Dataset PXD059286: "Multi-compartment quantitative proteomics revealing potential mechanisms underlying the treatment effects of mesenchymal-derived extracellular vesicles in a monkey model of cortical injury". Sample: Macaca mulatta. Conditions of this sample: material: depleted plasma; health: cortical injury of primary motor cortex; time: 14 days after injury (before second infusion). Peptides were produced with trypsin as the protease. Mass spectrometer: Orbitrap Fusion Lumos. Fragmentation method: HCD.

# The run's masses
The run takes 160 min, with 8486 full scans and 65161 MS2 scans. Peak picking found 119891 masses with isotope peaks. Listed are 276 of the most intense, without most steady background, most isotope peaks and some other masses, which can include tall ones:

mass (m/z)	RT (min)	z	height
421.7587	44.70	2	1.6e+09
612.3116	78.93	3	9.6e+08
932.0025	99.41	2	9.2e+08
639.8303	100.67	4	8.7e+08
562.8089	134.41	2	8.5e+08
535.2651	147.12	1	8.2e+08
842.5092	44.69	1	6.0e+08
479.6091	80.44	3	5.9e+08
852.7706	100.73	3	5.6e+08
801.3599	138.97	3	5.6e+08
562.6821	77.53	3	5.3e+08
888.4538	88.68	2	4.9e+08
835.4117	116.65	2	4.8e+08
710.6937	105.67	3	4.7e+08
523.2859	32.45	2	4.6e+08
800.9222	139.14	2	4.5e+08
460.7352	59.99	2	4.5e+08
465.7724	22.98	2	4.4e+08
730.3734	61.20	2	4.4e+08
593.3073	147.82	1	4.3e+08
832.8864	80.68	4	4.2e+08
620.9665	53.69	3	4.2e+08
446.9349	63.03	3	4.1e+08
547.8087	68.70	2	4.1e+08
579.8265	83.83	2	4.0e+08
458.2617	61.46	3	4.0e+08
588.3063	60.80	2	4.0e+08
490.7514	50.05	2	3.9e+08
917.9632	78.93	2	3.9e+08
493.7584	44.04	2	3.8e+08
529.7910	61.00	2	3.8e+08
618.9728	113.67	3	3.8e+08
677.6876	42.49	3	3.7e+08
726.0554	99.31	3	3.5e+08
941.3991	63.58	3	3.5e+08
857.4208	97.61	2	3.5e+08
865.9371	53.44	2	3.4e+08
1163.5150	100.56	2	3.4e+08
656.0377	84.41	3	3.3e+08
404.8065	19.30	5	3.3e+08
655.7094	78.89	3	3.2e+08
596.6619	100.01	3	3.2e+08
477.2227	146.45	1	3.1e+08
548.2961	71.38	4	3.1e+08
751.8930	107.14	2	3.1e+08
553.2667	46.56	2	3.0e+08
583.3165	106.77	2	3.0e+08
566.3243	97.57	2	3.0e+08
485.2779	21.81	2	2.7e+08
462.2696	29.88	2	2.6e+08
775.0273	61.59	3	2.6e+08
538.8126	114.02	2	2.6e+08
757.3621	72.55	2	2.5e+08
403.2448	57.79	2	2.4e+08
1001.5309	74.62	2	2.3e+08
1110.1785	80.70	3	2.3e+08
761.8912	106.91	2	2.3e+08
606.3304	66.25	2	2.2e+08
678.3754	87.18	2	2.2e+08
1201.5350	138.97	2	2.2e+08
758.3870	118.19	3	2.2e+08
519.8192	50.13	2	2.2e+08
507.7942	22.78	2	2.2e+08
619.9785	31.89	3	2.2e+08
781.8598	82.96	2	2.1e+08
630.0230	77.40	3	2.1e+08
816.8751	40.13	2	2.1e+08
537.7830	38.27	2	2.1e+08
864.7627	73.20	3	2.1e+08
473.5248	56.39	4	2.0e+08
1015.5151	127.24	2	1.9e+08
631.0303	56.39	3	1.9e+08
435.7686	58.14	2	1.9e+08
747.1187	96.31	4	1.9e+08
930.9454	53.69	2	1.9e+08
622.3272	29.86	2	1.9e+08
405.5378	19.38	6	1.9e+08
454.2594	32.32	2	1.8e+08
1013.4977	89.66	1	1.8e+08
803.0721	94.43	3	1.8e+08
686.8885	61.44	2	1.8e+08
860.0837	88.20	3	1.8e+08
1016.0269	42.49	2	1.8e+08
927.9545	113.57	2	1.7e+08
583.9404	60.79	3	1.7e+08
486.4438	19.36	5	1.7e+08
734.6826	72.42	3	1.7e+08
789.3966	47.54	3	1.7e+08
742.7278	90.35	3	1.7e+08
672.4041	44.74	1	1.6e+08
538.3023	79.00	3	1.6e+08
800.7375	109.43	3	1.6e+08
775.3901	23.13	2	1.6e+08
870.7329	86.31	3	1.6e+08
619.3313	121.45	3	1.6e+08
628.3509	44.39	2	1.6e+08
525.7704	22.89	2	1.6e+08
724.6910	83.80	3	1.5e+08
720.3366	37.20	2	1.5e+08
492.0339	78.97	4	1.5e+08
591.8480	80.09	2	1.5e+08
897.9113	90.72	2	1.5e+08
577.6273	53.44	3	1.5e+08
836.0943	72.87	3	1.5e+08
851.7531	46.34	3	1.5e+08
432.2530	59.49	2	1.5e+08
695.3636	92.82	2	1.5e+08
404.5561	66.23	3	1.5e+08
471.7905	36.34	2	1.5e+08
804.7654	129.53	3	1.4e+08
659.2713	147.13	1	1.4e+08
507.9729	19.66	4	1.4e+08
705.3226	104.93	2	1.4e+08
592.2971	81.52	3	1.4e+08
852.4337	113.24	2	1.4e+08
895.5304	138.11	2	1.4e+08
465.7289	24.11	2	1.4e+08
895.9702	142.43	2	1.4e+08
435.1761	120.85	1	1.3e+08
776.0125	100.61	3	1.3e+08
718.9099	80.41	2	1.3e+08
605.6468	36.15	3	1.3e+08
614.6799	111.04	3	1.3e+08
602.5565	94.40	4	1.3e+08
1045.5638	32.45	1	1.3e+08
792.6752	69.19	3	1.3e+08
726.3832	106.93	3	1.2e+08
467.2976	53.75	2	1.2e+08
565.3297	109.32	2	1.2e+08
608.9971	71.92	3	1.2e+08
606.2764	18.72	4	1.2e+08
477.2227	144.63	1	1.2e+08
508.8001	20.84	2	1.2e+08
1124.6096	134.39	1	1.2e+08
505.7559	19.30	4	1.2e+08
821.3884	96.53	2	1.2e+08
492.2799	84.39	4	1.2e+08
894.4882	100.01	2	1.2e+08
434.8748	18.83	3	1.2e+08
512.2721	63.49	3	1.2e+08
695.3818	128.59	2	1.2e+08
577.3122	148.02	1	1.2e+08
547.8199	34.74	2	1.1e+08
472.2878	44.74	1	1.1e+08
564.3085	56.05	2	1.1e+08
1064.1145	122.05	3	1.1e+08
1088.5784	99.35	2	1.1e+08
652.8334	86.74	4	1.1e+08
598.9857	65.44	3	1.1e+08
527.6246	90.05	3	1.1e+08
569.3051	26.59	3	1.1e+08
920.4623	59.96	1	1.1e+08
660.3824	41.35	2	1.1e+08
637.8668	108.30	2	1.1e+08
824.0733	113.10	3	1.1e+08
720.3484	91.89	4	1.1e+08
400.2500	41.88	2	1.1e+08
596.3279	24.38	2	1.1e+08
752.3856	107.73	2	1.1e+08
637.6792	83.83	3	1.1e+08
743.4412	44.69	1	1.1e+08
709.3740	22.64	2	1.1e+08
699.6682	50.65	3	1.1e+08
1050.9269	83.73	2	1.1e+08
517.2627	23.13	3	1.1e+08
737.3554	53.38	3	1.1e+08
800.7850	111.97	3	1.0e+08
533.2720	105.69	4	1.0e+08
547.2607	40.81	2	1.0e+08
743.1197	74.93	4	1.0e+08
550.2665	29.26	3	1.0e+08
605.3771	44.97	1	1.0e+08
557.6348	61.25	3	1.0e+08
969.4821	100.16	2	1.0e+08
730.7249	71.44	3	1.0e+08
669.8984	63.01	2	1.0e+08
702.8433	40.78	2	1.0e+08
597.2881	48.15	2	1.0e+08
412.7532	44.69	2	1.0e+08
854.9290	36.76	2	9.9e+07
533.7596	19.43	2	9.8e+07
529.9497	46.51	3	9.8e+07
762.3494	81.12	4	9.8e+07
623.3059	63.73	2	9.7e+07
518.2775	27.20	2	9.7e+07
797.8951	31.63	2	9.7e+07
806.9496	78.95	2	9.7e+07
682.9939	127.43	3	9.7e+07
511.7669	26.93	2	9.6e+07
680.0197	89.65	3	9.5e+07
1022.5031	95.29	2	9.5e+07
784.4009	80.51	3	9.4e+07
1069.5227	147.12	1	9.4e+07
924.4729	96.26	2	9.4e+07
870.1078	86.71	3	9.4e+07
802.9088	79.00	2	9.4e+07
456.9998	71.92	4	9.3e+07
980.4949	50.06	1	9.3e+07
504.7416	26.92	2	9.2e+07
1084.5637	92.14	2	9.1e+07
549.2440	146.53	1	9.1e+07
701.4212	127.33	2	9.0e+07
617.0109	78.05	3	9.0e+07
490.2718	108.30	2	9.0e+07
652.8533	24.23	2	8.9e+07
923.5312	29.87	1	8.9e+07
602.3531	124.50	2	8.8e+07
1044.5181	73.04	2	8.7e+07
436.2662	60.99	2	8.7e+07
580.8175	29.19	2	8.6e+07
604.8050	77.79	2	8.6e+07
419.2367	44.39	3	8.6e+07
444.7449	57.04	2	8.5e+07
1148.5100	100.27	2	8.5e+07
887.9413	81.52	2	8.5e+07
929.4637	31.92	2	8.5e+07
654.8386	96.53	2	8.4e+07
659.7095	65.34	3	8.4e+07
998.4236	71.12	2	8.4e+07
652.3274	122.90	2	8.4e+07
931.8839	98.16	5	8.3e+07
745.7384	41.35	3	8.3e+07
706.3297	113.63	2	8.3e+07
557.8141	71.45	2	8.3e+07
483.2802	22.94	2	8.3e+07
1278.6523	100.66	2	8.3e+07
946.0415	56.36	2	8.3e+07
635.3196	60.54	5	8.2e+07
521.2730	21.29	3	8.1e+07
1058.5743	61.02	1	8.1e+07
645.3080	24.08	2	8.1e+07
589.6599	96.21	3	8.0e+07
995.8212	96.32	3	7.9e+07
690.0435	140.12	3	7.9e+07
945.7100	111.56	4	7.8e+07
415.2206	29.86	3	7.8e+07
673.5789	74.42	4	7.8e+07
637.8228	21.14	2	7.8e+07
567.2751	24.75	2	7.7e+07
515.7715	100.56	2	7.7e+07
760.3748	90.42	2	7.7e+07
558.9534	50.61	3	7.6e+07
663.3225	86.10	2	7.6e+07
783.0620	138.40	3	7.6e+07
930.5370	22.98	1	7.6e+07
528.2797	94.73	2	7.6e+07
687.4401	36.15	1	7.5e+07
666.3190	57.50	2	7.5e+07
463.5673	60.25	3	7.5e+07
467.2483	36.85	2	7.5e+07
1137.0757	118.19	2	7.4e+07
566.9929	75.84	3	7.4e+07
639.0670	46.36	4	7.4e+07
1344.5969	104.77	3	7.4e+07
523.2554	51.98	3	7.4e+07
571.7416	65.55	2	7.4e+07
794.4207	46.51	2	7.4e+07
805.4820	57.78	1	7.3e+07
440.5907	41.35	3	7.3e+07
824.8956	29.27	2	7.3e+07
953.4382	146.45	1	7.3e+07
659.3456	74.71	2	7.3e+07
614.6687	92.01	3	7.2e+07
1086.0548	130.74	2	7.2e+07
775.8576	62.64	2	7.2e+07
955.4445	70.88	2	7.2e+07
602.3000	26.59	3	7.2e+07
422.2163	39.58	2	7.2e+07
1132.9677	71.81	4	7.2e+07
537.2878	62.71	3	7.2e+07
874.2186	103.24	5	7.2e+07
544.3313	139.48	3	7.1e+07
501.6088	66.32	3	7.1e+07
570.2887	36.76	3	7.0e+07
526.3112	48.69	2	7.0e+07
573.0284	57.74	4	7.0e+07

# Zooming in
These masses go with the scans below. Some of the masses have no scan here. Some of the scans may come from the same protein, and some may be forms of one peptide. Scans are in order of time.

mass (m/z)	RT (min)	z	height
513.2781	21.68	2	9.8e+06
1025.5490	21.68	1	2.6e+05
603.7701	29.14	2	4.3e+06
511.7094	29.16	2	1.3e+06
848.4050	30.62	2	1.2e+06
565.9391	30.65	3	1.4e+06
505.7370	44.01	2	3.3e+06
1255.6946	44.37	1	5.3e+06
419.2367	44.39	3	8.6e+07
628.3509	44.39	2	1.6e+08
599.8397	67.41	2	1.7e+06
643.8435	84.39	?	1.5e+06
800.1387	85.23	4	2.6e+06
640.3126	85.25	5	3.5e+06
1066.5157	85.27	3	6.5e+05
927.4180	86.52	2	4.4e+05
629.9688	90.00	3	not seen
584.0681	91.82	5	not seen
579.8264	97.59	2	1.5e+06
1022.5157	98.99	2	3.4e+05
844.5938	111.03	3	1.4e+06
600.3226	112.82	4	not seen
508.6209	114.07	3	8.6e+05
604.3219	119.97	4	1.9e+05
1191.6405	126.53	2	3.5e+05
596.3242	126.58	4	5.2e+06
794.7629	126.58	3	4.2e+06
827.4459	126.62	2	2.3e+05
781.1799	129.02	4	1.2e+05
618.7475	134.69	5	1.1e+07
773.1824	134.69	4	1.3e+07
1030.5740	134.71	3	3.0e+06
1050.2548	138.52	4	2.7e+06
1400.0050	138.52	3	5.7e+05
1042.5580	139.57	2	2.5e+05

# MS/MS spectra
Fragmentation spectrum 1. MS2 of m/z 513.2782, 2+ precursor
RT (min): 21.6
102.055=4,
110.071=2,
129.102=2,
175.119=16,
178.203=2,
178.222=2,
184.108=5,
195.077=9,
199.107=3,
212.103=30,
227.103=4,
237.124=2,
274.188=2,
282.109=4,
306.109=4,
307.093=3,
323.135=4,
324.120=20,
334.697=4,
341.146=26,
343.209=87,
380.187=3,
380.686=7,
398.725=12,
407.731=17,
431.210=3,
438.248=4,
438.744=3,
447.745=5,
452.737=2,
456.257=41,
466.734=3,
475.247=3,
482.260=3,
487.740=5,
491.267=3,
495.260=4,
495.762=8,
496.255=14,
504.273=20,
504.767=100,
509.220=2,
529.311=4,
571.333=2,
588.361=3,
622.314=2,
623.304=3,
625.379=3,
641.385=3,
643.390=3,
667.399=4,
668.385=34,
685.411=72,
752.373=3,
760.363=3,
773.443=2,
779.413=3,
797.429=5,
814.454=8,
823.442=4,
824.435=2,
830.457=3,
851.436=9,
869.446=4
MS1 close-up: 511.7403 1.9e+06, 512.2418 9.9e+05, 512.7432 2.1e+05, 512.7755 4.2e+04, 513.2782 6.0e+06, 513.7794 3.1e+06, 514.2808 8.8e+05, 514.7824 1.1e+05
Explained peaks:
mz,ion
504.767,precursor-17(2+)
343.209,y6(2+)
685.411,y6
456.257,y8(2+)
668.385,y6-17
212.103,b2
341.146,b3
504.273,precursor-18(2+)
324.120,b3-17
407.731,y7(2+)
175.119,y1
398.725,y7-18(2+)
195.077,b2-17
851.436,b8
814.454,y7
447.745,y8-17(2+)
797.429,y7-17
184.108,a2
823.442,a8
323.135,b3-18
334.697,y6-17(2+)
667.399,y6-18
227.103,PE internal
102.055,imm E
588.361,y5
752.373,b7
199.107,PE-28 internal
571.333,y5-17
274.188,y2
Candidate peptides: {"NPEPGTRVR": "99%"}
Source protein: Alpha-1-B glycoprotein (A1BG, F7FJQ0)

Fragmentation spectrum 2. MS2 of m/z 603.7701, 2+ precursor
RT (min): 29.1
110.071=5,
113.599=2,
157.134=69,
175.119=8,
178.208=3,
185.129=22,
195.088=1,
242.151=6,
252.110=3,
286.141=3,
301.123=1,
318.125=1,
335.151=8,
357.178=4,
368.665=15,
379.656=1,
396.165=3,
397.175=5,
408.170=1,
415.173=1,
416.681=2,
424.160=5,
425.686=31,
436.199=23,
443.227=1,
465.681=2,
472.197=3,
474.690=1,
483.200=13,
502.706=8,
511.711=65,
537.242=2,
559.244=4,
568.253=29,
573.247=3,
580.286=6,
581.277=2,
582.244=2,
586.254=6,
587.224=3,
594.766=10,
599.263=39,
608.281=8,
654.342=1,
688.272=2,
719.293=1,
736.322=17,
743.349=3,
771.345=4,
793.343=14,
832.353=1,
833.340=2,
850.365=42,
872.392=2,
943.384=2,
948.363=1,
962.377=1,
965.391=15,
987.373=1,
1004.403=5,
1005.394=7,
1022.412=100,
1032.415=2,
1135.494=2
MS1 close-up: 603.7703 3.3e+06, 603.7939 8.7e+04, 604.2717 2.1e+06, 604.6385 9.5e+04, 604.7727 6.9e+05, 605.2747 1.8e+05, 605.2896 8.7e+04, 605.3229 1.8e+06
Explained peaks:
mz,ion
1022.412,y9
157.134,a2
511.711,y9(2+)
850.365,y7
599.263,y4
425.686,y7(2+)
568.253,y10(2+)
436.199,y3
185.129,b2
736.322,y5
965.391,y8
368.665,y5(2+)
793.343,y6
483.200,y8(2+)
594.766,precursor-18(2+)
175.119,y1
502.706,y9-18(2+)
335.151,y2
608.281,b7
1005.394,y9-17
580.286,a7
242.151,b3
1004.403,y9-18
110.071,imm H
397.175,y6(2+)
559.244,y10-18(2+)
357.178,b4
771.345,b8
252.110,GGH internal
743.349,a8
286.141,LGD internal
416.681,y7-18(2+)
1135.494,y10
872.392,b9
833.340,y7-17
1032.415,b10
474.690,y8-17(2+)
318.125,y2-17
195.088,GH internal
948.363,y8-17
415.173,GGHY internal
832.353,y7-18
719.293,y5-17
Candidate peptides: {"ALGDGGHYTC(+57.02)R": "99%"}
Source protein: Alpha-1-B glycoprotein (A1BG, F7FJQ0)

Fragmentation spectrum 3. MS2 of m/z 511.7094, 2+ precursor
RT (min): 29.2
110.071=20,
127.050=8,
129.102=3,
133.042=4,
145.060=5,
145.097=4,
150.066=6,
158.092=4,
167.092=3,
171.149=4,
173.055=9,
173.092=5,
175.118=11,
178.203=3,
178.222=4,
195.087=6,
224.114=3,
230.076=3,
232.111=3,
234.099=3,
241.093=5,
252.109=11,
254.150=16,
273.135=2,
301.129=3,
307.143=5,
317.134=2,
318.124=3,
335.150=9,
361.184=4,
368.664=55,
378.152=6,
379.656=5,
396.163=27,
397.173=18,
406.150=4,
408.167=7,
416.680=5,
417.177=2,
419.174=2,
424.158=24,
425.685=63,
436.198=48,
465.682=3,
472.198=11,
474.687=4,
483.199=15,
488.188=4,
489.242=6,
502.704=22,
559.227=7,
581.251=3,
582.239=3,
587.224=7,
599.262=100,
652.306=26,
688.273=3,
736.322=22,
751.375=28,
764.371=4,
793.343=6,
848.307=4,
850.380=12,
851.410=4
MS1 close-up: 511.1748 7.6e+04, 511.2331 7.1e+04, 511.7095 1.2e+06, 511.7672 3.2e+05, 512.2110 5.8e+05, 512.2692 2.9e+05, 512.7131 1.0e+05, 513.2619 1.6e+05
Relative to scan 2, the neutral mass is about 184.12 Da lighter. The two peak together, so the shorter may have broken off the longer in the ion source. Recurring here: that scan's y3, y4, y5, y5(2+), y6, y6(2+), y7(2+) and y8(2+). Moved by the same mass: scan 2's b4 to 173.055 (b2 here), b7 to 424.158 (b5 here), b8 to 587.224 (b6 here), b9 to 688.273 (b7 here), b10 to 848.307 (b8 here).
Explained peaks:
mz,ion
599.262,y4
425.685,y7(2+)
368.664,y5(2+)
436.198,y3
396.163,a5
424.158,b5
736.322,y5
502.704,precursor-18(2+)
110.071,imm H
397.173,y6(2+)
483.199,y8(2+)
175.118,y1
252.109,GGH internal
173.055,b2
335.150,y2
559.227,a6
587.224,b6
793.343,y6
195.087,GH internal
416.680,y7-18(2+)
145.060,a2
406.150,b5-18
158.092,y1-17
474.687,y8-17(2+)
848.307,b8
133.042,imm C(cam)
230.076,b3
318.124,y2-17
581.251,y4-18
167.092,GH-28 internal
688.273,b7
582.239,y4-17
301.129,HY internal
419.174,y3-17
273.135,HY-28 internal
417.177,y7-17(2+)
Candidate peptides: {"GDGGHYTC(+57.02)R": "99%"}
Source protein: Alpha-1-B glycoprotein (A1BG, F7FJQ0)

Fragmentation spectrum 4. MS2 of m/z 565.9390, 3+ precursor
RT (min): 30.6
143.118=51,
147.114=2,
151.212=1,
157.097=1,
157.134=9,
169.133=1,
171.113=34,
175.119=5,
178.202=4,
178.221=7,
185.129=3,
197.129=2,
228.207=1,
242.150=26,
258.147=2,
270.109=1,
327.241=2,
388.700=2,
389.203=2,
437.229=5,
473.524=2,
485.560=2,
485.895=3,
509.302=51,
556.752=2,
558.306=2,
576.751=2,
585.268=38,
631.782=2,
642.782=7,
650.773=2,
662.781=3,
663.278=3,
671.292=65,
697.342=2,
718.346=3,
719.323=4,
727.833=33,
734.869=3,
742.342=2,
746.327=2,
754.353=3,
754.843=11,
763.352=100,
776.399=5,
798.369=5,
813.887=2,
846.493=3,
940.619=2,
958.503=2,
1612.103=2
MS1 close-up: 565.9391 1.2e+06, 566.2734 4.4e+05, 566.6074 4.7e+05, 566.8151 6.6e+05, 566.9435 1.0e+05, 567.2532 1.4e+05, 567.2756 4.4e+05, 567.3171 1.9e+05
Explained peaks:
mz,ion
763.352,y13(2+)
671.292,y11(2+)
143.118,a2
585.268,y9(2+)
171.113,b2
727.833,y12(2+)
242.150,b3
754.843,y13-17(2+)
157.134,AL-28 internal
642.782,y10(2+)
175.119,y1
719.323,y12-17(2+)
663.278,y11-17(2+)+i
185.129,AL internal
662.781,y11-17(2+)
485.895,y12(3+)+i
754.353,y13-18(2+)
556.752,y8(2+)
576.751,y9-17(2+)
485.560,y12(3+)
Candidate peptides: {"AVALGDGGHYTC(+57.02)RYR": "99%"}
Source protein: Alpha-1-B glycoprotein (A1BG, F7FJQ0)

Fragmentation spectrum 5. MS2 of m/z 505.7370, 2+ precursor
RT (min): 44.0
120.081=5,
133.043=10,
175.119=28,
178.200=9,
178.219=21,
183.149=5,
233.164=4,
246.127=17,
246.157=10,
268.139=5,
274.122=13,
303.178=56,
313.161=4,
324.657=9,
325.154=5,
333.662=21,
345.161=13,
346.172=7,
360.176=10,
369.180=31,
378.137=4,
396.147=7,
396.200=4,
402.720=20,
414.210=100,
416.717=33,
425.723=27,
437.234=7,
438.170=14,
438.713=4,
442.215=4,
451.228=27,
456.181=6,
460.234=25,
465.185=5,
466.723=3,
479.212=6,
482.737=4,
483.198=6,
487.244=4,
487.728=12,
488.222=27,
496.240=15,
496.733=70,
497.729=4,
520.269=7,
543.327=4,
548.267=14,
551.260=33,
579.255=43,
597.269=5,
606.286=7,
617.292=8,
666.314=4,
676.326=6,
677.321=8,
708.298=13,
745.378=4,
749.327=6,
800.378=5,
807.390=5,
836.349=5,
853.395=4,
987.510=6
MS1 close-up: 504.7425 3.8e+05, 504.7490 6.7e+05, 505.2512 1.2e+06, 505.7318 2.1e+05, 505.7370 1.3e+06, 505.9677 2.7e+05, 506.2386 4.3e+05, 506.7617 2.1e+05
Explained peaks:
mz,ion
496.733,precursor-18(2+)
303.178,y3
416.717,y8-18(2+)
369.180,y7(2+)
175.119,y1
425.723,y8(2+)
333.662,y6(2+)
246.127,a2
438.170,y4-18
274.122,b2
708.298,b6
345.161,b3
360.176,y7-18(2+)
133.043,a1
246.157,y2
324.657,y6-18(2+)
456.181,y4
836.349,b8
666.314,y6
442.215,b4
Candidate peptides: {"C(+57.02)LAPLEGAR plus an aluminium ion in place of three protons (+23.958 Da), site not determined": "90%"}
Source protein: Alpha-1-B glycoprotein (A1BG, F7FJQ0)

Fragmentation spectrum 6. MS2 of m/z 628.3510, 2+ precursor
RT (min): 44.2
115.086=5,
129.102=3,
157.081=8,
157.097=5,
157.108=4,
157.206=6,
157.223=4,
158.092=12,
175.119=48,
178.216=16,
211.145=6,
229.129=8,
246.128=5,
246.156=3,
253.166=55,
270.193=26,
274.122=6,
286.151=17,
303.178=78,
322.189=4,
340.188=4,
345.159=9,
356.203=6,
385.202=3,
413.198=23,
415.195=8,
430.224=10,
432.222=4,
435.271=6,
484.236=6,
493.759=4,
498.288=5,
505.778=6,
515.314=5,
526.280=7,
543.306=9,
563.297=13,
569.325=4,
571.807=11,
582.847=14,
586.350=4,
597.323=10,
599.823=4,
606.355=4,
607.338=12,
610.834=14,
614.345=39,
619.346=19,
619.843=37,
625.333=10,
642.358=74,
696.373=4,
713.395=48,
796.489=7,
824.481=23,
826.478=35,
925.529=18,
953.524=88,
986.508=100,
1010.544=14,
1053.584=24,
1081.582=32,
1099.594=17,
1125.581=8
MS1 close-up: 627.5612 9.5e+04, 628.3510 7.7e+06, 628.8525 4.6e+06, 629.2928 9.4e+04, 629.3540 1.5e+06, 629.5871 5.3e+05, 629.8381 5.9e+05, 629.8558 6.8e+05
Against scan 5, this peptide measures about 245.23 Da heavier. Recurring here: that scan's y1, y2 and y3. Shifted by that mass: scan 5's b6 to 953.524 (b8 here), b8 to 1081.582 (b10 here).
Explained peaks:
mz,ion
986.508,y9
953.524,b8
303.178,y3
642.358,y6
253.166,b2-17
713.395,y7
175.119,y1
614.345,b5
619.843,precursor-17(2+)
826.478,y8
1081.582,b10
270.193,b2
1053.584,a10
824.481,b7
413.198,b3-17
619.346,precursor-18(2+)
925.529,a8
286.151,y3-17
1010.544,b9
563.297,y10-17(2+)
158.092,y1-17
571.807,y10(2+)
625.333,y6-17
597.323,b5-17
430.224,b3
543.306,b4
345.159,C(+57.02)LA internal
1125.581,y10-17
229.129,y2-17
415.195,y4-17
796.489,a7
526.280,b4-17
505.778,b9(2+)
356.203,b6(2+)
211.145,PL internal
274.122,C(+57.02)L internal
246.128,C(+57.02)L-28 internal
515.314,a4
493.759,y9(2+)
432.222,y4
696.373,y7-17
586.350,a5
157.108,y1-18
340.188,PLE internal
246.156,y2
Candidate peptides: {"LRC(+57.02)LAPLEGAR": "99%"}
Source protein: Alpha-1-B glycoprotein (A1BG, F7FJQ0)

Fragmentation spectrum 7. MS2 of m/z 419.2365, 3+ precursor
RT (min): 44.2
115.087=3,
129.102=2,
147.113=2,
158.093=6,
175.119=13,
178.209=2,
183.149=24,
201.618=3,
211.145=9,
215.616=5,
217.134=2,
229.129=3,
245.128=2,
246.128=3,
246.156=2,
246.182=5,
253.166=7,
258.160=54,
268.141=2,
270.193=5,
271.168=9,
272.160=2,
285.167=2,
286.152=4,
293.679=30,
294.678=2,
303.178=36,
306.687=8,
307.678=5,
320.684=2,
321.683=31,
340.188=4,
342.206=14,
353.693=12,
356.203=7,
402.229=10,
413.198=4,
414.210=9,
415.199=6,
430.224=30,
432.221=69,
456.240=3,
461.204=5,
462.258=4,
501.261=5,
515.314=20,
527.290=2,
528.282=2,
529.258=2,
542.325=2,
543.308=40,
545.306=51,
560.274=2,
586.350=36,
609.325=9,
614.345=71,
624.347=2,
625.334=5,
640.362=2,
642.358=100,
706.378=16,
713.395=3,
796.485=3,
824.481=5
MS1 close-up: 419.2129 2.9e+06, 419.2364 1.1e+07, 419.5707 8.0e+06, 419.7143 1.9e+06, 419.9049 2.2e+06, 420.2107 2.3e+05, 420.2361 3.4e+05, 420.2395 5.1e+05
The same neutral mass as scan 6, at another charge and at about the same time. The peaks in common include that scan's b6(2+), b7, y1, y2, y3, y4, y6 and y7.
Explained peaks:
mz,ion
642.358,y6
614.345,b5
432.221,y4
545.306,y5
543.308,b4
303.178,y3
586.350,a5
321.683,y6(2+)
430.224,b3
183.149,PL-28 internal
515.314,a4
175.119,y1
402.229,a3
211.145,PL internal
414.210,y4-18
253.166,b2-17
356.203,b6(2+)
415.199,y4-17
158.093,y1-17
270.193,b2
215.616,b3(2+)
625.334,y6-17
501.261,RC(+57.02)LA internal
307.678,b5(2+)
824.481,b7
286.152,y3-17
340.188,PLE internal
413.198,b3-17
796.485,a7
229.129,y2-17
713.395,y7
624.347,y6-18
528.282,y5-17
272.160,b4(2+)
246.156,y2
527.290,y5-18
285.167,y3-18
Candidate peptides: {"LRC(+57.02)LAPLEGAR": "99%"}
Source protein: Alpha-1-B glycoprotein (A1BG, F7FJQ0)

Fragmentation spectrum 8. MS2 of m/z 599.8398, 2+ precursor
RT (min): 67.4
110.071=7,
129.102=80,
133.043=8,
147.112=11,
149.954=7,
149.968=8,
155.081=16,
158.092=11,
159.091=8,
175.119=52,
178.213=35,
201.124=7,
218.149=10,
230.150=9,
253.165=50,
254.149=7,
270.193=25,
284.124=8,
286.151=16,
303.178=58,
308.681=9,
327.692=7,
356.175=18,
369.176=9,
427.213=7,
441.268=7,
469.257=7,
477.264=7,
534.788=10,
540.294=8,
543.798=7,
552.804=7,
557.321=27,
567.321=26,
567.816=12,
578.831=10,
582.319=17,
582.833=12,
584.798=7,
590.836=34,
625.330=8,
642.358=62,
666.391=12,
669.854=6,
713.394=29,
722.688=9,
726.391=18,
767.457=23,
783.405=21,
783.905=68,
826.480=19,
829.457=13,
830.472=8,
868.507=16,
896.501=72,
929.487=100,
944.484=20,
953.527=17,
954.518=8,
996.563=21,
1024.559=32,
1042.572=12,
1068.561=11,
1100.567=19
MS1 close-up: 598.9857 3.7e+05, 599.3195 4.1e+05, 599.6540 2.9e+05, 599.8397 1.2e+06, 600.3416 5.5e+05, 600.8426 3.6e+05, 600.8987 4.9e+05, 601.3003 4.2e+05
Against scan 6, the neutral mass is about 57.02 Da lighter. Shared peaks include scan 6's b2, y1, y3, y6, y7 and y8. Moved by the same mass, divided by the ion's charge: that scan's b5 to 557.321, b6(2+) to 327.692, b7 to 767.457, b8 to 896.501, b9 to 953.527.
Explained peaks:
mz,ion
929.487,y9
896.501,b8
642.358,y6
303.178,y3
175.119,y1
253.165,b2-17
590.836,precursor-18(2+)
1024.559,b10
713.394,y7
557.321,b5
270.193,b2
767.457,b7
996.563,a10
826.480,y8
356.175,b3-17
953.527,b9
286.151,y3-17
868.507,a8
158.092,y1-17
1068.561,y10-17
534.788,y10-17(2+)
625.330,y6-17
540.294,b5-17
477.264,b9(2+)
327.692,b6(2+)
469.257,b4-17
Candidate peptides: {"LRCLAPLEGAR": "99%"}
Source protein: Alpha-1-B glycoprotein (A1BG, F7FJQ0)

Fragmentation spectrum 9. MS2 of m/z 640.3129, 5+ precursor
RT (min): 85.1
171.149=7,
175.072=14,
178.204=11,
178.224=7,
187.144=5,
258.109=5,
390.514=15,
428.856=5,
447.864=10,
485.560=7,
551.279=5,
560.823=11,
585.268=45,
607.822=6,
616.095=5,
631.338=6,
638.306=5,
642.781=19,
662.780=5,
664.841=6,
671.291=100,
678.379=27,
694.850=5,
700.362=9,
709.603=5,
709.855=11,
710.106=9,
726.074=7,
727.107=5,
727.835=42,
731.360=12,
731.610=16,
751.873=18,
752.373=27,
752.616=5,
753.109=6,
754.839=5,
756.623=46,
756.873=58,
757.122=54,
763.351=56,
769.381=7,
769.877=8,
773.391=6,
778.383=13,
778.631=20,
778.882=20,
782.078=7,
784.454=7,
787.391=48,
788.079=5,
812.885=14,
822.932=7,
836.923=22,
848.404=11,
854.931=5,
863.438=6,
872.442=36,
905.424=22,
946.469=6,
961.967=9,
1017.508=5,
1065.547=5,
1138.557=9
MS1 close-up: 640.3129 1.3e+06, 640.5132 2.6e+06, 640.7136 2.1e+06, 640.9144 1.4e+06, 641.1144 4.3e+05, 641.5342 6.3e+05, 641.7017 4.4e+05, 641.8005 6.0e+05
Compared with scan 4, the neutral mass is about 1501.73 Da heavier. The peaks in common include scan 4's y9(2+), y10(2+), y11(2+), y12(2+), y12(3+) and y13(2+).
Explained peaks:
mz,ion
671.291,y11(2+)
763.351,y13(2+)
787.391,b14(2+)
585.268,y9(2+)
727.835,y12(2+)
872.442,b16(2+)
752.373,b13(2+)+i
905.424,y16(2+)
836.923,b15(2+)
778.882,b14-17(2+)
642.781,y10(2+)
751.873,b13(2+)
390.514,y9(3+)
175.072,b2
812.885,y14(2+)
778.383,b14-18(2+)
848.404,y15(2+)
447.864,y11(3+)
1138.557,b10
961.967,y17(2+)
485.560,y12(3+)
863.438,b16-18(2+)
638.306,b11(2+)
694.850,b12(2+)
258.109,b3-18
754.839,y13-17(2+)
662.780,y11-17(2+)
428.856,y10(3+)
Candidate peptides: {"SSTSPDRIFFHLNAVALGDGGHYTC(+57.02)RYR": "90%"}
Source protein: Alpha-1-B glycoprotein (A1BG, F7FJQ0)

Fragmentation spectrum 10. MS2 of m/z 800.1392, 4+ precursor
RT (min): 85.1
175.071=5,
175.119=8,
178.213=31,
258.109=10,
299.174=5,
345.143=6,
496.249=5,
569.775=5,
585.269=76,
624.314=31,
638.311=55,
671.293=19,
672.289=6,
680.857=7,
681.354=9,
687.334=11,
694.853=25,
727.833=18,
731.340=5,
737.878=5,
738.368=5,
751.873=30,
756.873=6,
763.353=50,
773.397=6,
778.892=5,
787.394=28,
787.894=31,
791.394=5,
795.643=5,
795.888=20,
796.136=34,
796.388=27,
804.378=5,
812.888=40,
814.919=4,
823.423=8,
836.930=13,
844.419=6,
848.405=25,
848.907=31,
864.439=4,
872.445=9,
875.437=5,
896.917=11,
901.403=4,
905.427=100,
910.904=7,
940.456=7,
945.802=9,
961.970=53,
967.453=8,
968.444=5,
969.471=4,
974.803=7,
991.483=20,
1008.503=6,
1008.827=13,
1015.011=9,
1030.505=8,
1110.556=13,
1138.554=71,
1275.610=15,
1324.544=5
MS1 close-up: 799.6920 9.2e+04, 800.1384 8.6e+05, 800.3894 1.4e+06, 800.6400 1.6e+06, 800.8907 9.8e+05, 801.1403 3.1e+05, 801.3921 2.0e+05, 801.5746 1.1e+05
The same neutral mass as scan 9, at another charge and at about the same time. Shared peaks include that scan's y9(2+), y11(2+), y12(2+), y13(2+), y14(2+), y15(2+), y16(2+) and y17(2+).
Explained peaks:
mz,ion
905.427,y16(2+)
585.269,y9(2+)
1138.554,b10
638.311,b11(2+)
961.970,y17(2+)
763.353,y13(2+)
812.888,y14(2+)
796.136,precursor-17(4+)+i
787.894,b14(2+)+i
848.907,y15(2+)+i
751.873,b13(2+)
787.394,b14(2+)
796.388,precursor-17(4+)+2i
848.405,y15(2+)
694.853,b12(2+)
991.483,b9
795.888,precursor-17(4+)
671.293,y11(2+)
727.833,y12(2+)
1275.610,b11
836.930,b15(2+)
1110.556,a10
896.917,y16-17(2+)
687.334,y18(3+)
258.109,b3-18
872.445,b16(2+)
945.802,y24(3+)
1015.011,b19(2+)
175.119,y1
1030.505,y18(2+)
1008.503,y26(3+)
345.143,b4-18
844.419,b8
1324.544,y11-17
804.378,y14-17(2+)
569.775,b10(2+)
299.174,LNA internal
795.643,precursor-18(4+)
731.340,b7
175.071,b2
496.249,b9(2+)
901.403,y6-17
Candidate peptides: {"SSTSPDRIFFHLNAVALGDGGHYTC(+57.02)RYR": "99%"}
Source protein: Alpha-1-B glycoprotein (A1BG, F7FJQ0)

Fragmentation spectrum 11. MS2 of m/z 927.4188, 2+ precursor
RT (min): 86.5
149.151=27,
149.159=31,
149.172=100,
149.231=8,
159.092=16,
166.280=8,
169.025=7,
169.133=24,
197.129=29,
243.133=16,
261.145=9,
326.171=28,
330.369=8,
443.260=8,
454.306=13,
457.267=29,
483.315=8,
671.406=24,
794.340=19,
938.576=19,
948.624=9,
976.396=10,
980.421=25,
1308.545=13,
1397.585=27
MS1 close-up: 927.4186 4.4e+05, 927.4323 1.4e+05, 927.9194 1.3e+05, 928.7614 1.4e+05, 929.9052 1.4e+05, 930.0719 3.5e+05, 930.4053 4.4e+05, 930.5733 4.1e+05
Explained peaks:
mz,ion
457.267,y4
326.171,PVE internal
1397.585,b13
980.421,b8
794.340,b7
243.133,y2-18
159.092,imm W
1308.545,b12-18
261.145,y2
Candidate peptides: {"LHDNENAWSGDSAPVEL": "90%"}
Source protein: Alpha-1-B glycoprotein (A1BG, F7FJQ0)

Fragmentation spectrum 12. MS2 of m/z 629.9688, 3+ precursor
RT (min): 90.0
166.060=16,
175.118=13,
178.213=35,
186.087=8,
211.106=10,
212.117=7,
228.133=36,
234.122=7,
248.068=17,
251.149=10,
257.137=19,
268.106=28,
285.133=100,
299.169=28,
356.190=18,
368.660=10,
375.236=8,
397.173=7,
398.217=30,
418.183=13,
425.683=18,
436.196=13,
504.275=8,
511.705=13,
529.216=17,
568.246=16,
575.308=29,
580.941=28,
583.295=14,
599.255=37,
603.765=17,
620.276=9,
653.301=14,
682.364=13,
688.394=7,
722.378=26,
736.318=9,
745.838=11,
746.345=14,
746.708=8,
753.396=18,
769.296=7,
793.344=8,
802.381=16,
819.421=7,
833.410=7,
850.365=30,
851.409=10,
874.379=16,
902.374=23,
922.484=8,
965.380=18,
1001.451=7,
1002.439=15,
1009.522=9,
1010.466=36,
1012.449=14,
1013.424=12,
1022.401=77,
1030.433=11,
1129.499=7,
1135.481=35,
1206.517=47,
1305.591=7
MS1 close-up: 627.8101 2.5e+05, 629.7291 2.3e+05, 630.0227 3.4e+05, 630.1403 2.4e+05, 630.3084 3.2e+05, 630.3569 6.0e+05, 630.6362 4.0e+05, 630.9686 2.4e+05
Against scan 2, this peptide measures about 681.36 Da heavier. The peaks in common include that scan's y6(2+), y7, y7(2+), y8, y9, y9(2+), y10 and y10(2+).
Explained peaks:
mz,ion
285.133,b2
1022.401,y9
1206.517,y11
599.255,y4
228.133,LN internal
1135.481,y10
398.217,b3
850.365,y7
580.941,y16(3+)
299.169,LNA internal
257.137,a2
356.190,NAVA internal
965.380,y8
425.683,y7(2+)
753.396,b7
603.765,y11(2+)
568.246,y10(2+)
802.381,y15(2+)
583.295,b5
746.345,y14(2+)+i
653.301,y12(2+)
175.118,y1
436.196,y3
418.183,y3-18
682.364,b6
511.705,y9(2+)
745.838,y14(2+)
368.660,y5(2+)
251.149,HL internal
736.318,y5
793.344,y6
186.087,NA internal
1305.591,y12
397.173,y6(2+)
Candidate peptides: {"FHLNAVALGDGGHYTC(+57.02)R": "99%"}
Source protein: Alpha-1-B glycoprotein (A1BG, F7FJQ0)

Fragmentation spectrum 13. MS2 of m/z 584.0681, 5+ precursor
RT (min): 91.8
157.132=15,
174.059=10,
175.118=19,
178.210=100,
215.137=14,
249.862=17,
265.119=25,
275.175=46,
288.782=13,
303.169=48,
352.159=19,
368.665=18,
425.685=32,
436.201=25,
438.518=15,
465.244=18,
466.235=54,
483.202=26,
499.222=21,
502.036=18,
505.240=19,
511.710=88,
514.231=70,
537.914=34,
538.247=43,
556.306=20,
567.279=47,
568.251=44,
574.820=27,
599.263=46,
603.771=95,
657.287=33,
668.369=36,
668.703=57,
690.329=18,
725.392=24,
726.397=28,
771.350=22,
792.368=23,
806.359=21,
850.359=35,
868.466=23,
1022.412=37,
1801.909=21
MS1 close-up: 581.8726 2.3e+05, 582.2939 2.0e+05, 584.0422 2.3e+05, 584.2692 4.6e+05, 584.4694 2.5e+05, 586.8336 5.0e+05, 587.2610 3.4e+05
Compared with scan 12, the neutral mass is about 1028.42 Da heavier. Shared peaks include scan 12's y4, y5(2+), y7, y7(2+), y9, y9(2+), y10(2+) and y11(2+).
Explained peaks:
mz,ion
603.771,y11(2+)
511.710,y9(2+)
514.231,b13(3+)
599.263,y4
568.251,y10(2+)
538.247,b14(3+)+i
1022.412,y9
850.359,y7
537.914,b14(3+)
657.287,b11(2+)
425.685,y7(2+)
483.202,y8(2+)
265.119,y6(3+)
436.201,y3
806.359,b14(2+)
175.118,y1
368.665,y5(2+)
438.518,b11(3+)
Candidate peptides: {"SSTSPDRIFFHLNAVALGDGGHYTC(+57.02)R and a calcium ion in place of two protons (+37.947 Da), position not fixed by the fragments": "90%"}
Source protein: Alpha-1-B glycoprotein (A1BG, F7FJQ0)

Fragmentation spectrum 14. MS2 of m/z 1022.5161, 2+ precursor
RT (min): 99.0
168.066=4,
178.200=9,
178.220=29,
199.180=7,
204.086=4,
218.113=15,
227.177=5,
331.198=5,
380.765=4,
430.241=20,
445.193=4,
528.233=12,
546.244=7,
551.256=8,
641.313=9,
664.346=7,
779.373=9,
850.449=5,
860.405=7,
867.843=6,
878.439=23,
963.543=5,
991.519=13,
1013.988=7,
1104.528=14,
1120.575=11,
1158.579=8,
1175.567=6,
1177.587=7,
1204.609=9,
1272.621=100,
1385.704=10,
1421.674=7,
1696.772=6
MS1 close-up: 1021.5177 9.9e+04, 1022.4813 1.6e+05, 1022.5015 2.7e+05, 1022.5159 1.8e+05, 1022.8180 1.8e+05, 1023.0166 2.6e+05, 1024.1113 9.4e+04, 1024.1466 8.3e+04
Explained peaks:
mz,ion
1272.621,y12
878.439,y8
430.241,y4
1104.528,y10
1385.704,y13
641.313,b6-18
1013.988,precursor-17(2+)
199.180,a2
1175.567,y11
227.177,b2
445.193,LSDE internal
Candidate peptides: {"ILSDETLPAPEFTAEPASR": "90%"}
Source protein: Alpha-1-B glycoprotein (A1BG, F7FJQ0)

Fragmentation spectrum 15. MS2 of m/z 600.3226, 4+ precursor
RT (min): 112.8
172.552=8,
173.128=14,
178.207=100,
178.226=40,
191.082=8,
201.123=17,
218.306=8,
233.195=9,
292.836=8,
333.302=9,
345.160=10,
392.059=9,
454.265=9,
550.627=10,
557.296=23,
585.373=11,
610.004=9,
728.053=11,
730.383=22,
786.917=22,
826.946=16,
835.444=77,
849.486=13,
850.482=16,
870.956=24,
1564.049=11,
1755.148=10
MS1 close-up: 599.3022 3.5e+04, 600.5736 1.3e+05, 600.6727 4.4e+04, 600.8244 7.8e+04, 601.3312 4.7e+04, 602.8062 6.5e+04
Explained peaks:
mz,ion
835.444,y14(2+)
870.956,y15(2+)
557.296,y14(3+)
786.917,y13(2+)
730.383,y12(2+)
201.123,b2
173.128,a2
345.160,LAC(+57.02) internal
454.265,PLSGV internal
Candidate peptides: {"VTLAC(+57.02)LAPLSGVHFQLW(+15.99)RGEK": "35%", "anything else": "65%"}
Source protein: Alpha-1-B glycoprotein (A1BG, F7FJQ0), if the peptide is right

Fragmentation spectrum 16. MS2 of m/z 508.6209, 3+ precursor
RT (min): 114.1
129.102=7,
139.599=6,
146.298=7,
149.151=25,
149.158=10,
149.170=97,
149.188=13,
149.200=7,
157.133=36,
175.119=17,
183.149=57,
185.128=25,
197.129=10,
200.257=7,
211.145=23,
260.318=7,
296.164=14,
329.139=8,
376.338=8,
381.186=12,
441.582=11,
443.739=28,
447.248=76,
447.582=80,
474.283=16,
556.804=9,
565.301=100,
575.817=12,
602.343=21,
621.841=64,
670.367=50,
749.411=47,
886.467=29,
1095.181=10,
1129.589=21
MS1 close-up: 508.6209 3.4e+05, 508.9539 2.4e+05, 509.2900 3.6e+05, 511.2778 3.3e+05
Explained peaks:
mz,ion
565.301,y9(2+)
447.582,y11(3+)+i
447.248,y11(3+)
621.841,y10(2+)
183.149,PL-28 internal
670.367,y11(2+)
749.411,y5
157.133,a2
886.467,y6
443.739,y6(2+)
185.128,b2
211.145,PL internal
602.343,y4
1129.589,y9
175.119,y1
474.283,y3
381.186,SGVH internal
Candidate peptides: {"LAPLSGVHFQLWR": "99%"}
Source protein: Alpha-1-B glycoprotein (A1BG, F7FJQ0)

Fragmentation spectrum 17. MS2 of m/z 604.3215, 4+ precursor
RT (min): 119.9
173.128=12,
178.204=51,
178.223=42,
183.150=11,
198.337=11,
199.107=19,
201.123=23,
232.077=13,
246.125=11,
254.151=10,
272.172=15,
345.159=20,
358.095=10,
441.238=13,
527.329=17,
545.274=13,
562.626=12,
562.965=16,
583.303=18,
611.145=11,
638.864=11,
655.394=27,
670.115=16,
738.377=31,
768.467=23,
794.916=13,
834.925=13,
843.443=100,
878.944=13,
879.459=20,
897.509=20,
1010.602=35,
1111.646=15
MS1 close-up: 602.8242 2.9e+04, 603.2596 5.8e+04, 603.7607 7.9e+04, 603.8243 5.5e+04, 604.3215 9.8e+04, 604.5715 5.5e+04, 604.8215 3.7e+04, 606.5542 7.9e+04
Explained peaks:
mz,ion
843.443,y14(2+)
738.377,y12(2+)
201.123,b2
345.159,LAC(+57.02) internal
562.965,y14(3+)+i
834.925,y14-17(2+)
794.916,y13(2+)
545.274,b5
878.944,y15(2+)
562.626,y14(3+)
173.128,a2
Candidate peptides: {"VTLAC(+57.02)LAPLSGVHFQLW(+31.99)RGEK": "30%", "anything else": "70%"}
Source protein: Alpha-1-B glycoprotein (A1BG, F7FJQ0), if the peptide is right

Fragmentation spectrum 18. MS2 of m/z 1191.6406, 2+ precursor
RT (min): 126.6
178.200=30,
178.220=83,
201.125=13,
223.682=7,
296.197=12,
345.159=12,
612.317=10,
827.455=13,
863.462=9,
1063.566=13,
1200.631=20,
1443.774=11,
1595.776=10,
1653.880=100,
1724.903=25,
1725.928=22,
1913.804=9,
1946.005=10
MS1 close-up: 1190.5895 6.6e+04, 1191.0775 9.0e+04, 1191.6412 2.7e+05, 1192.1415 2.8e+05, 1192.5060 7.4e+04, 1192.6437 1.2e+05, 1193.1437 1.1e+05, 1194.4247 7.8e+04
Explained peaks:
mz,ion
1653.880,y14
1724.903,y15
1200.631,y9
1063.566,y8
827.455,y14(2+)
201.125,b2
296.197,b3-18
345.159,LAC(+57.02) internal
1443.774,y12
Candidate peptides: {"VTLAC(+57.02)LAPLSGVHFQLWRGEK": "90%"}
Source protein: Alpha-1-B glycoprotein (A1BG, F7FJQ0)

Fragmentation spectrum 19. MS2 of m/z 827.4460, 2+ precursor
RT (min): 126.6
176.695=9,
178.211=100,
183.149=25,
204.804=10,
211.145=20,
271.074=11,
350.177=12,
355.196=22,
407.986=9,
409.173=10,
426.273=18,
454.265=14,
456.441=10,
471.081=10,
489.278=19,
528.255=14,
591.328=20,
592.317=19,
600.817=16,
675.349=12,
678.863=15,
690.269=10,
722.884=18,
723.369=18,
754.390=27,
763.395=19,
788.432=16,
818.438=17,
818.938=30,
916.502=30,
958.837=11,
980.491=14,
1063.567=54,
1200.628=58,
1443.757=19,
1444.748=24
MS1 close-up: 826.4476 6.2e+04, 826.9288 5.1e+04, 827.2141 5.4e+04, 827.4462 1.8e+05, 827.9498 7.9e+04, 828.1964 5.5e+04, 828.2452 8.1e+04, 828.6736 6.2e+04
Against scan 18, the neutral mass is about 728.39 Da lighter. Shared peaks include that scan's y8, y9 and y12.
Explained peaks:
mz,ion
1200.628,y9
1063.567,y8
818.938,precursor-17(2+)
916.502,y7
754.390,b13(2+)
183.149,a2
1444.748,y12+i
355.196,b4
591.328,b6
211.145,b2
1443.757,y12
489.278,y4
426.273,a5
818.438,precursor-18(2+)
788.432,y6
600.817,y9(2+)
678.863,y11(2+)
454.265,b5
675.349,y5
Candidate peptides: {"PLSGVHFQLWRGEK": "99%"}
Source protein: Alpha-1-B glycoprotein (A1BG, F7FJQ0)

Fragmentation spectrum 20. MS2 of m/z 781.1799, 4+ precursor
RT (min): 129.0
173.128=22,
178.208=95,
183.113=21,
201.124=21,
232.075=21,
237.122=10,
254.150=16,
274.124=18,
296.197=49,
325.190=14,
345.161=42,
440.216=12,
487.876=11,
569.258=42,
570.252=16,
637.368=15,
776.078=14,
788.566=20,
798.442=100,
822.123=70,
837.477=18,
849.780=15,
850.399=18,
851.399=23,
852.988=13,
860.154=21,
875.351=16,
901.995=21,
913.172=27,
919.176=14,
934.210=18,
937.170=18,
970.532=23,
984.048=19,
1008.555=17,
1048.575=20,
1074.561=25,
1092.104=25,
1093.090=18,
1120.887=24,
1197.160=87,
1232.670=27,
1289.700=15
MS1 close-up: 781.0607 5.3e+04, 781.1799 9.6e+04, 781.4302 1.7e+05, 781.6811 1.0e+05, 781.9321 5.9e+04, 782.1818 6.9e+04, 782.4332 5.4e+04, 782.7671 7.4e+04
Explained peaks:
mz,ion
798.442,y20(3+)
1197.160,y20(2+)
822.123,y21(3+)
296.197,b3-18
345.161,LAC(+57.02) internal
1232.670,y21(2+)
1092.104,y18(2+)
970.532,y15(2+)
173.128,a2
232.075,AC(+57.02) internal
901.995,y14(2+)
201.124,b2
183.113,b2-18
1048.575,y17(2+)
274.124,C(+57.02)L internal
1008.555,b10-18
Candidate peptides: {"VTLAC(+57.02)LAPLSGVHFQLW(+31.99)RGEKELLVPR": "30%", "anything else": "70%"}
Source protein: Alpha-1-B glycoprotein (A1BG, F7FJQ0), if the peptide is right

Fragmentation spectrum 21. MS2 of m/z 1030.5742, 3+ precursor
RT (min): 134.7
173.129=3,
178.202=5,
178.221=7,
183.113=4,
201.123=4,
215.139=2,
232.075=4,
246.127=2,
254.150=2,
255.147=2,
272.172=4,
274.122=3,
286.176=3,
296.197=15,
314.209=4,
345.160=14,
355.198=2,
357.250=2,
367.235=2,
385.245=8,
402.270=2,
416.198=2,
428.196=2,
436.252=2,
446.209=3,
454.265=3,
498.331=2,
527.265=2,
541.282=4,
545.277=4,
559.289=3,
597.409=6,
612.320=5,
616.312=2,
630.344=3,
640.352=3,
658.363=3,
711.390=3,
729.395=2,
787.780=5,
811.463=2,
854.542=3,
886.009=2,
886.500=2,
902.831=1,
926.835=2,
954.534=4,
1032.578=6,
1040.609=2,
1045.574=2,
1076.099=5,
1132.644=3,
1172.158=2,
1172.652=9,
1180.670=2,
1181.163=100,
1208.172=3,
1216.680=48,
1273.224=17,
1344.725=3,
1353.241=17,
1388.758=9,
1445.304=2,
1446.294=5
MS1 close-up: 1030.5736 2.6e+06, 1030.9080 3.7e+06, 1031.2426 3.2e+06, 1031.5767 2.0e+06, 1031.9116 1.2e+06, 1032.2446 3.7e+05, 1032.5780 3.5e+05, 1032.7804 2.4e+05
Explained peaks:
mz,ion
1181.163,y20(2+)
1216.680,y21(2+)
1273.224,y22(2+)
1353.241,y23(2+)
296.197,b3-18
345.160,LAC(+57.02) internal
1172.652,y20-17(2+)
1388.758,y24(2+)
385.245,b4
1032.578,y17(2+)
597.409,y5
1076.099,y18(2+)
545.277,b5
183.113,b2-18
201.123,b2
232.075,AC(+57.02) internal
272.172,y2
954.534,y15(2+)
314.209,b3
640.352,b6-18
711.390,b7-18
854.542,y7
286.176,TLA internal
1132.644,y19(2+)
173.129,a2
454.265,PLSGV internal
1208.172,y21-17(2+)
446.209,TLAC(+57.02) internal
274.122,C(+57.02)L internal
658.363,b6
1344.725,y23-17(2+)
416.198,AC(+57.02)LA internal
367.235,b4-18
1172.158,y20-18(2+)
729.395,b7
1445.304,y25(2+)
527.265,b5-18
1040.609,y9
357.250,a4
355.198,PLSG internal
886.009,y14(2+)
246.127,C(+57.02)L-28 internal
255.147,y2-17
215.139,TL internal
Candidate peptides: {"VTLAC(+57.02)LAPLSGVHFQLWRGEKELLVPR": "99%"}
Source protein: Alpha-1-B glycoprotein (A1BG, F7FJQ0)

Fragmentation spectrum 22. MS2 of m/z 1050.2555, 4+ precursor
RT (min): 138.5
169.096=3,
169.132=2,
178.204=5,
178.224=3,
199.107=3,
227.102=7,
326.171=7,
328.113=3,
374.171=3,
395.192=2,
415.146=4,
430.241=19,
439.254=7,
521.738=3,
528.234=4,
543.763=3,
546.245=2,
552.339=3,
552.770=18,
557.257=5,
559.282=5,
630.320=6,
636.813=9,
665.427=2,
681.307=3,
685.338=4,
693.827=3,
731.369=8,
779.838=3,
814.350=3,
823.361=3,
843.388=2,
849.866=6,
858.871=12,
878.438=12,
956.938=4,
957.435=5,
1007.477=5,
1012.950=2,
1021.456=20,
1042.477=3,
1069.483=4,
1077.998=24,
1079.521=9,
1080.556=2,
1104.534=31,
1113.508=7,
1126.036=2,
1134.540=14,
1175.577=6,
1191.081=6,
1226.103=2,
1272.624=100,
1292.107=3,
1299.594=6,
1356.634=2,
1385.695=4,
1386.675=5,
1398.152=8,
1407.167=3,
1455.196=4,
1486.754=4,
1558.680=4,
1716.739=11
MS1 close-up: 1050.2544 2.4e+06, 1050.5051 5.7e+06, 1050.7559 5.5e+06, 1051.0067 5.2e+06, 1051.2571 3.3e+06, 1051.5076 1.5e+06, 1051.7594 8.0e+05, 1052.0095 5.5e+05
Relative to scan 14, the neutral mass is about 2153.98 Da heavier. Recurring here: scan 14's y4, y8, y10, y11, y12 and y13.
Explained peaks:
mz,ion
1272.624,y12
1104.534,y10
1077.998,b19(2+)
1021.456,b18(2+)
430.241,y4
552.770,y10(2+)
1134.540,b20(2+)
878.438,y8
858.871,b15(2+)
1716.739,b15
636.813,y12(2+)
1398.152,b25-18(2+)
731.369,y7
439.254,PVEL internal
227.102,PE internal
326.171,PVE internal
1113.508,b9
630.320,y6
849.866,b15-18(2+)
1191.081,b21(2+)
1299.594,b10
1175.577,y11
957.435,b17(2+)+i
1007.477,y9
559.282,y5
557.257,b9(2+)
1385.695,y13
1486.754,y14
1455.196,b26-17(2+)
956.938,b17(2+)
1069.483,b19-17(2+)
1558.680,b13
685.338,b5
552.339,PVELI internal
823.361,b14(2+)
1042.477,b8
374.171,PEF internal
521.738,b8(2+)
169.096,AP internal
779.838,b13(2+)
1292.107,b23(2+)
814.350,b14-18(2+)
199.107,PE-28 internal
543.763,y10-18(2+)
1407.167,b25(2+)
681.307,b18(3+)
1356.634,b24(2+)
1012.950,b18-17(2+)
665.427,PVELIL internal
1126.036,b20-17(2+)
395.192,PAPE internal
Candidate peptides: {"YRLHDNENAWSGDSAPVELILSDETLPAPEFTAEPASR": "99%"}
Source protein: Alpha-1-B glycoprotein (A1BG, F7FJQ0)

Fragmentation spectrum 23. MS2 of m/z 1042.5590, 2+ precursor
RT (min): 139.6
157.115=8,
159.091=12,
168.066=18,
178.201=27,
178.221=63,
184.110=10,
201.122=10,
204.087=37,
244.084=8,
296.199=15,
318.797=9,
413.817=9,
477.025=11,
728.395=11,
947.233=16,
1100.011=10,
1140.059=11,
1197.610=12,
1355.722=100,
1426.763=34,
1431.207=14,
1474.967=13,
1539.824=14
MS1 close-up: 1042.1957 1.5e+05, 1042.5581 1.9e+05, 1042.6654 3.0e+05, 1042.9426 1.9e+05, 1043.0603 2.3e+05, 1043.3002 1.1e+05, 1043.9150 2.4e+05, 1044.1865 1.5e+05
Explained peaks:
mz,ion
1355.722,y11
1426.763,y12
296.199,b3-18
1539.824,y13
159.091,imm W
201.122,b2
Candidate peptides: {"VTLAC(+57.02)LAPLSGVHFQLW(+15.99)R": "30%", "VTLAC(+57.02)LAP(+15.99)LSGVHFQLWR": "5%", "anything else": "65%"}
The peaks do not settle the modification site.
Source protein: Alpha-1-B glycoprotein (A1BG, F7FJQ0), if the peptide is right

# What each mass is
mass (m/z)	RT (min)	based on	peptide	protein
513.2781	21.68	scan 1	NPEPGTRVR	A1BG
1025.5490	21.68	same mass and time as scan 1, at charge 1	NPEPGTRVR	A1BG
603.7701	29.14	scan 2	ALGDGGHYTC(+57.02)R	A1BG
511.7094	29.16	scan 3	GDGGHYTC(+57.02)R	A1BG
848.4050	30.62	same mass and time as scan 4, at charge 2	AVALGDGGHYTC(+57.02)RYR	A1BG
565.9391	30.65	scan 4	AVALGDGGHYTC(+57.02)RYR	A1BG
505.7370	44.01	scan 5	C(+57.02)LAPLEGAR with an aluminium ion in place of three protons (+23.958 Da) (unlocalised)	A1BG
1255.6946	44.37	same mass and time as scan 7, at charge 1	LRC(+57.02)LAPLEGAR	A1BG
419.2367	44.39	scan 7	LRC(+57.02)LAPLEGAR	A1BG
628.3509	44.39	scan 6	LRC(+57.02)LAPLEGAR	A1BG
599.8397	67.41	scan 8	LRCLAPLEGAR	A1BG
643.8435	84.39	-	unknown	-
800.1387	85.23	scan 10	SSTSPDRIFFHLNAVALGDGGHYTC(+57.02)RYR	A1BG
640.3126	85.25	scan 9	SSTSPDRIFFHLNAVALGDGGHYTC(+57.02)RYR	A1BG
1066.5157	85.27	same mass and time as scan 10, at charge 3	SSTSPDRIFFHLNAVALGDGGHYTC(+57.02)RYR	A1BG
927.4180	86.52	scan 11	LHDNENAWSGDSAPVEL	A1BG
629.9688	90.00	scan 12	FHLNAVALGDGGHYTC(+57.02)R	A1BG
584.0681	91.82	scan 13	SSTSPDRIFFHLNAVALGDGGHYTC(+57.02)R, carrying a calcium ion in place of two protons (+37.947 Da) at an undetermined site	A1BG
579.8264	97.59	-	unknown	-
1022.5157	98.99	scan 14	ILSDETLPAPEFTAEPASR	A1BG
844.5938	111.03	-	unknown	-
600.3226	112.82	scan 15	VTLAC(+57.02)LAPLSGVHFQLW(+15.99)RGEK (only a guess)	A1BG, if the peptide is right
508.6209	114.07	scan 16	LAPLSGVHFQLWR	A1BG
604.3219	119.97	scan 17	VTLAC(+57.02)LAPLSGVHFQLW(+31.99)RGEK (only a guess)	A1BG, if the peptide is right
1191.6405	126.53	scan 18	VTLAC(+57.02)LAPLSGVHFQLWRGEK	A1BG
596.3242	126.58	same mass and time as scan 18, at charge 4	VTLAC(+57.02)LAPLSGVHFQLWRGEK	A1BG
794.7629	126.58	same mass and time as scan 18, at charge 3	VTLAC(+57.02)LAPLSGVHFQLWRGEK	A1BG
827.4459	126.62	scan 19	PLSGVHFQLWRGEK	A1BG
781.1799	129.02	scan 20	VTLAC(+57.02)LAPLSGVHFQLW(+31.99)RGEKELLVPR (only a guess)	A1BG, if the peptide is right
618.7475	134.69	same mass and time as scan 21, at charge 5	VTLAC(+57.02)LAPLSGVHFQLWRGEKELLVPR	A1BG
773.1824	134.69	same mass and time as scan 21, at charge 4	VTLAC(+57.02)LAPLSGVHFQLWRGEKELLVPR	A1BG
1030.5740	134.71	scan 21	VTLAC(+57.02)LAPLSGVHFQLWRGEKELLVPR	A1BG
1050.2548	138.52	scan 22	YRLHDNENAWSGDSAPVELILSDETLPAPEFTAEPASR	A1BG
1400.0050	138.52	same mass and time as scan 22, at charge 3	YRLHDNENAWSGDSAPVELILSDETLPAPEFTAEPASR	A1BG
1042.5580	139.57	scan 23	VTLAC(+57.02)LAPLSGVHFQLW(+15.99)R (only a guess)	A1BG, if the peptide is right

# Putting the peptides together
- Scans 1, 2, 3, 4, 5, 6, 7, 8, 9, 10, 11, 12, 13, 14, 16, 18, 19, 21 and 22: 16 peptides of Alpha-1-B glycoprotein (A1BG, F7FJQ0). These scans cover residues 276-386 of its 549 residues. Scans 15, 17, 20 and 23 may belong here too.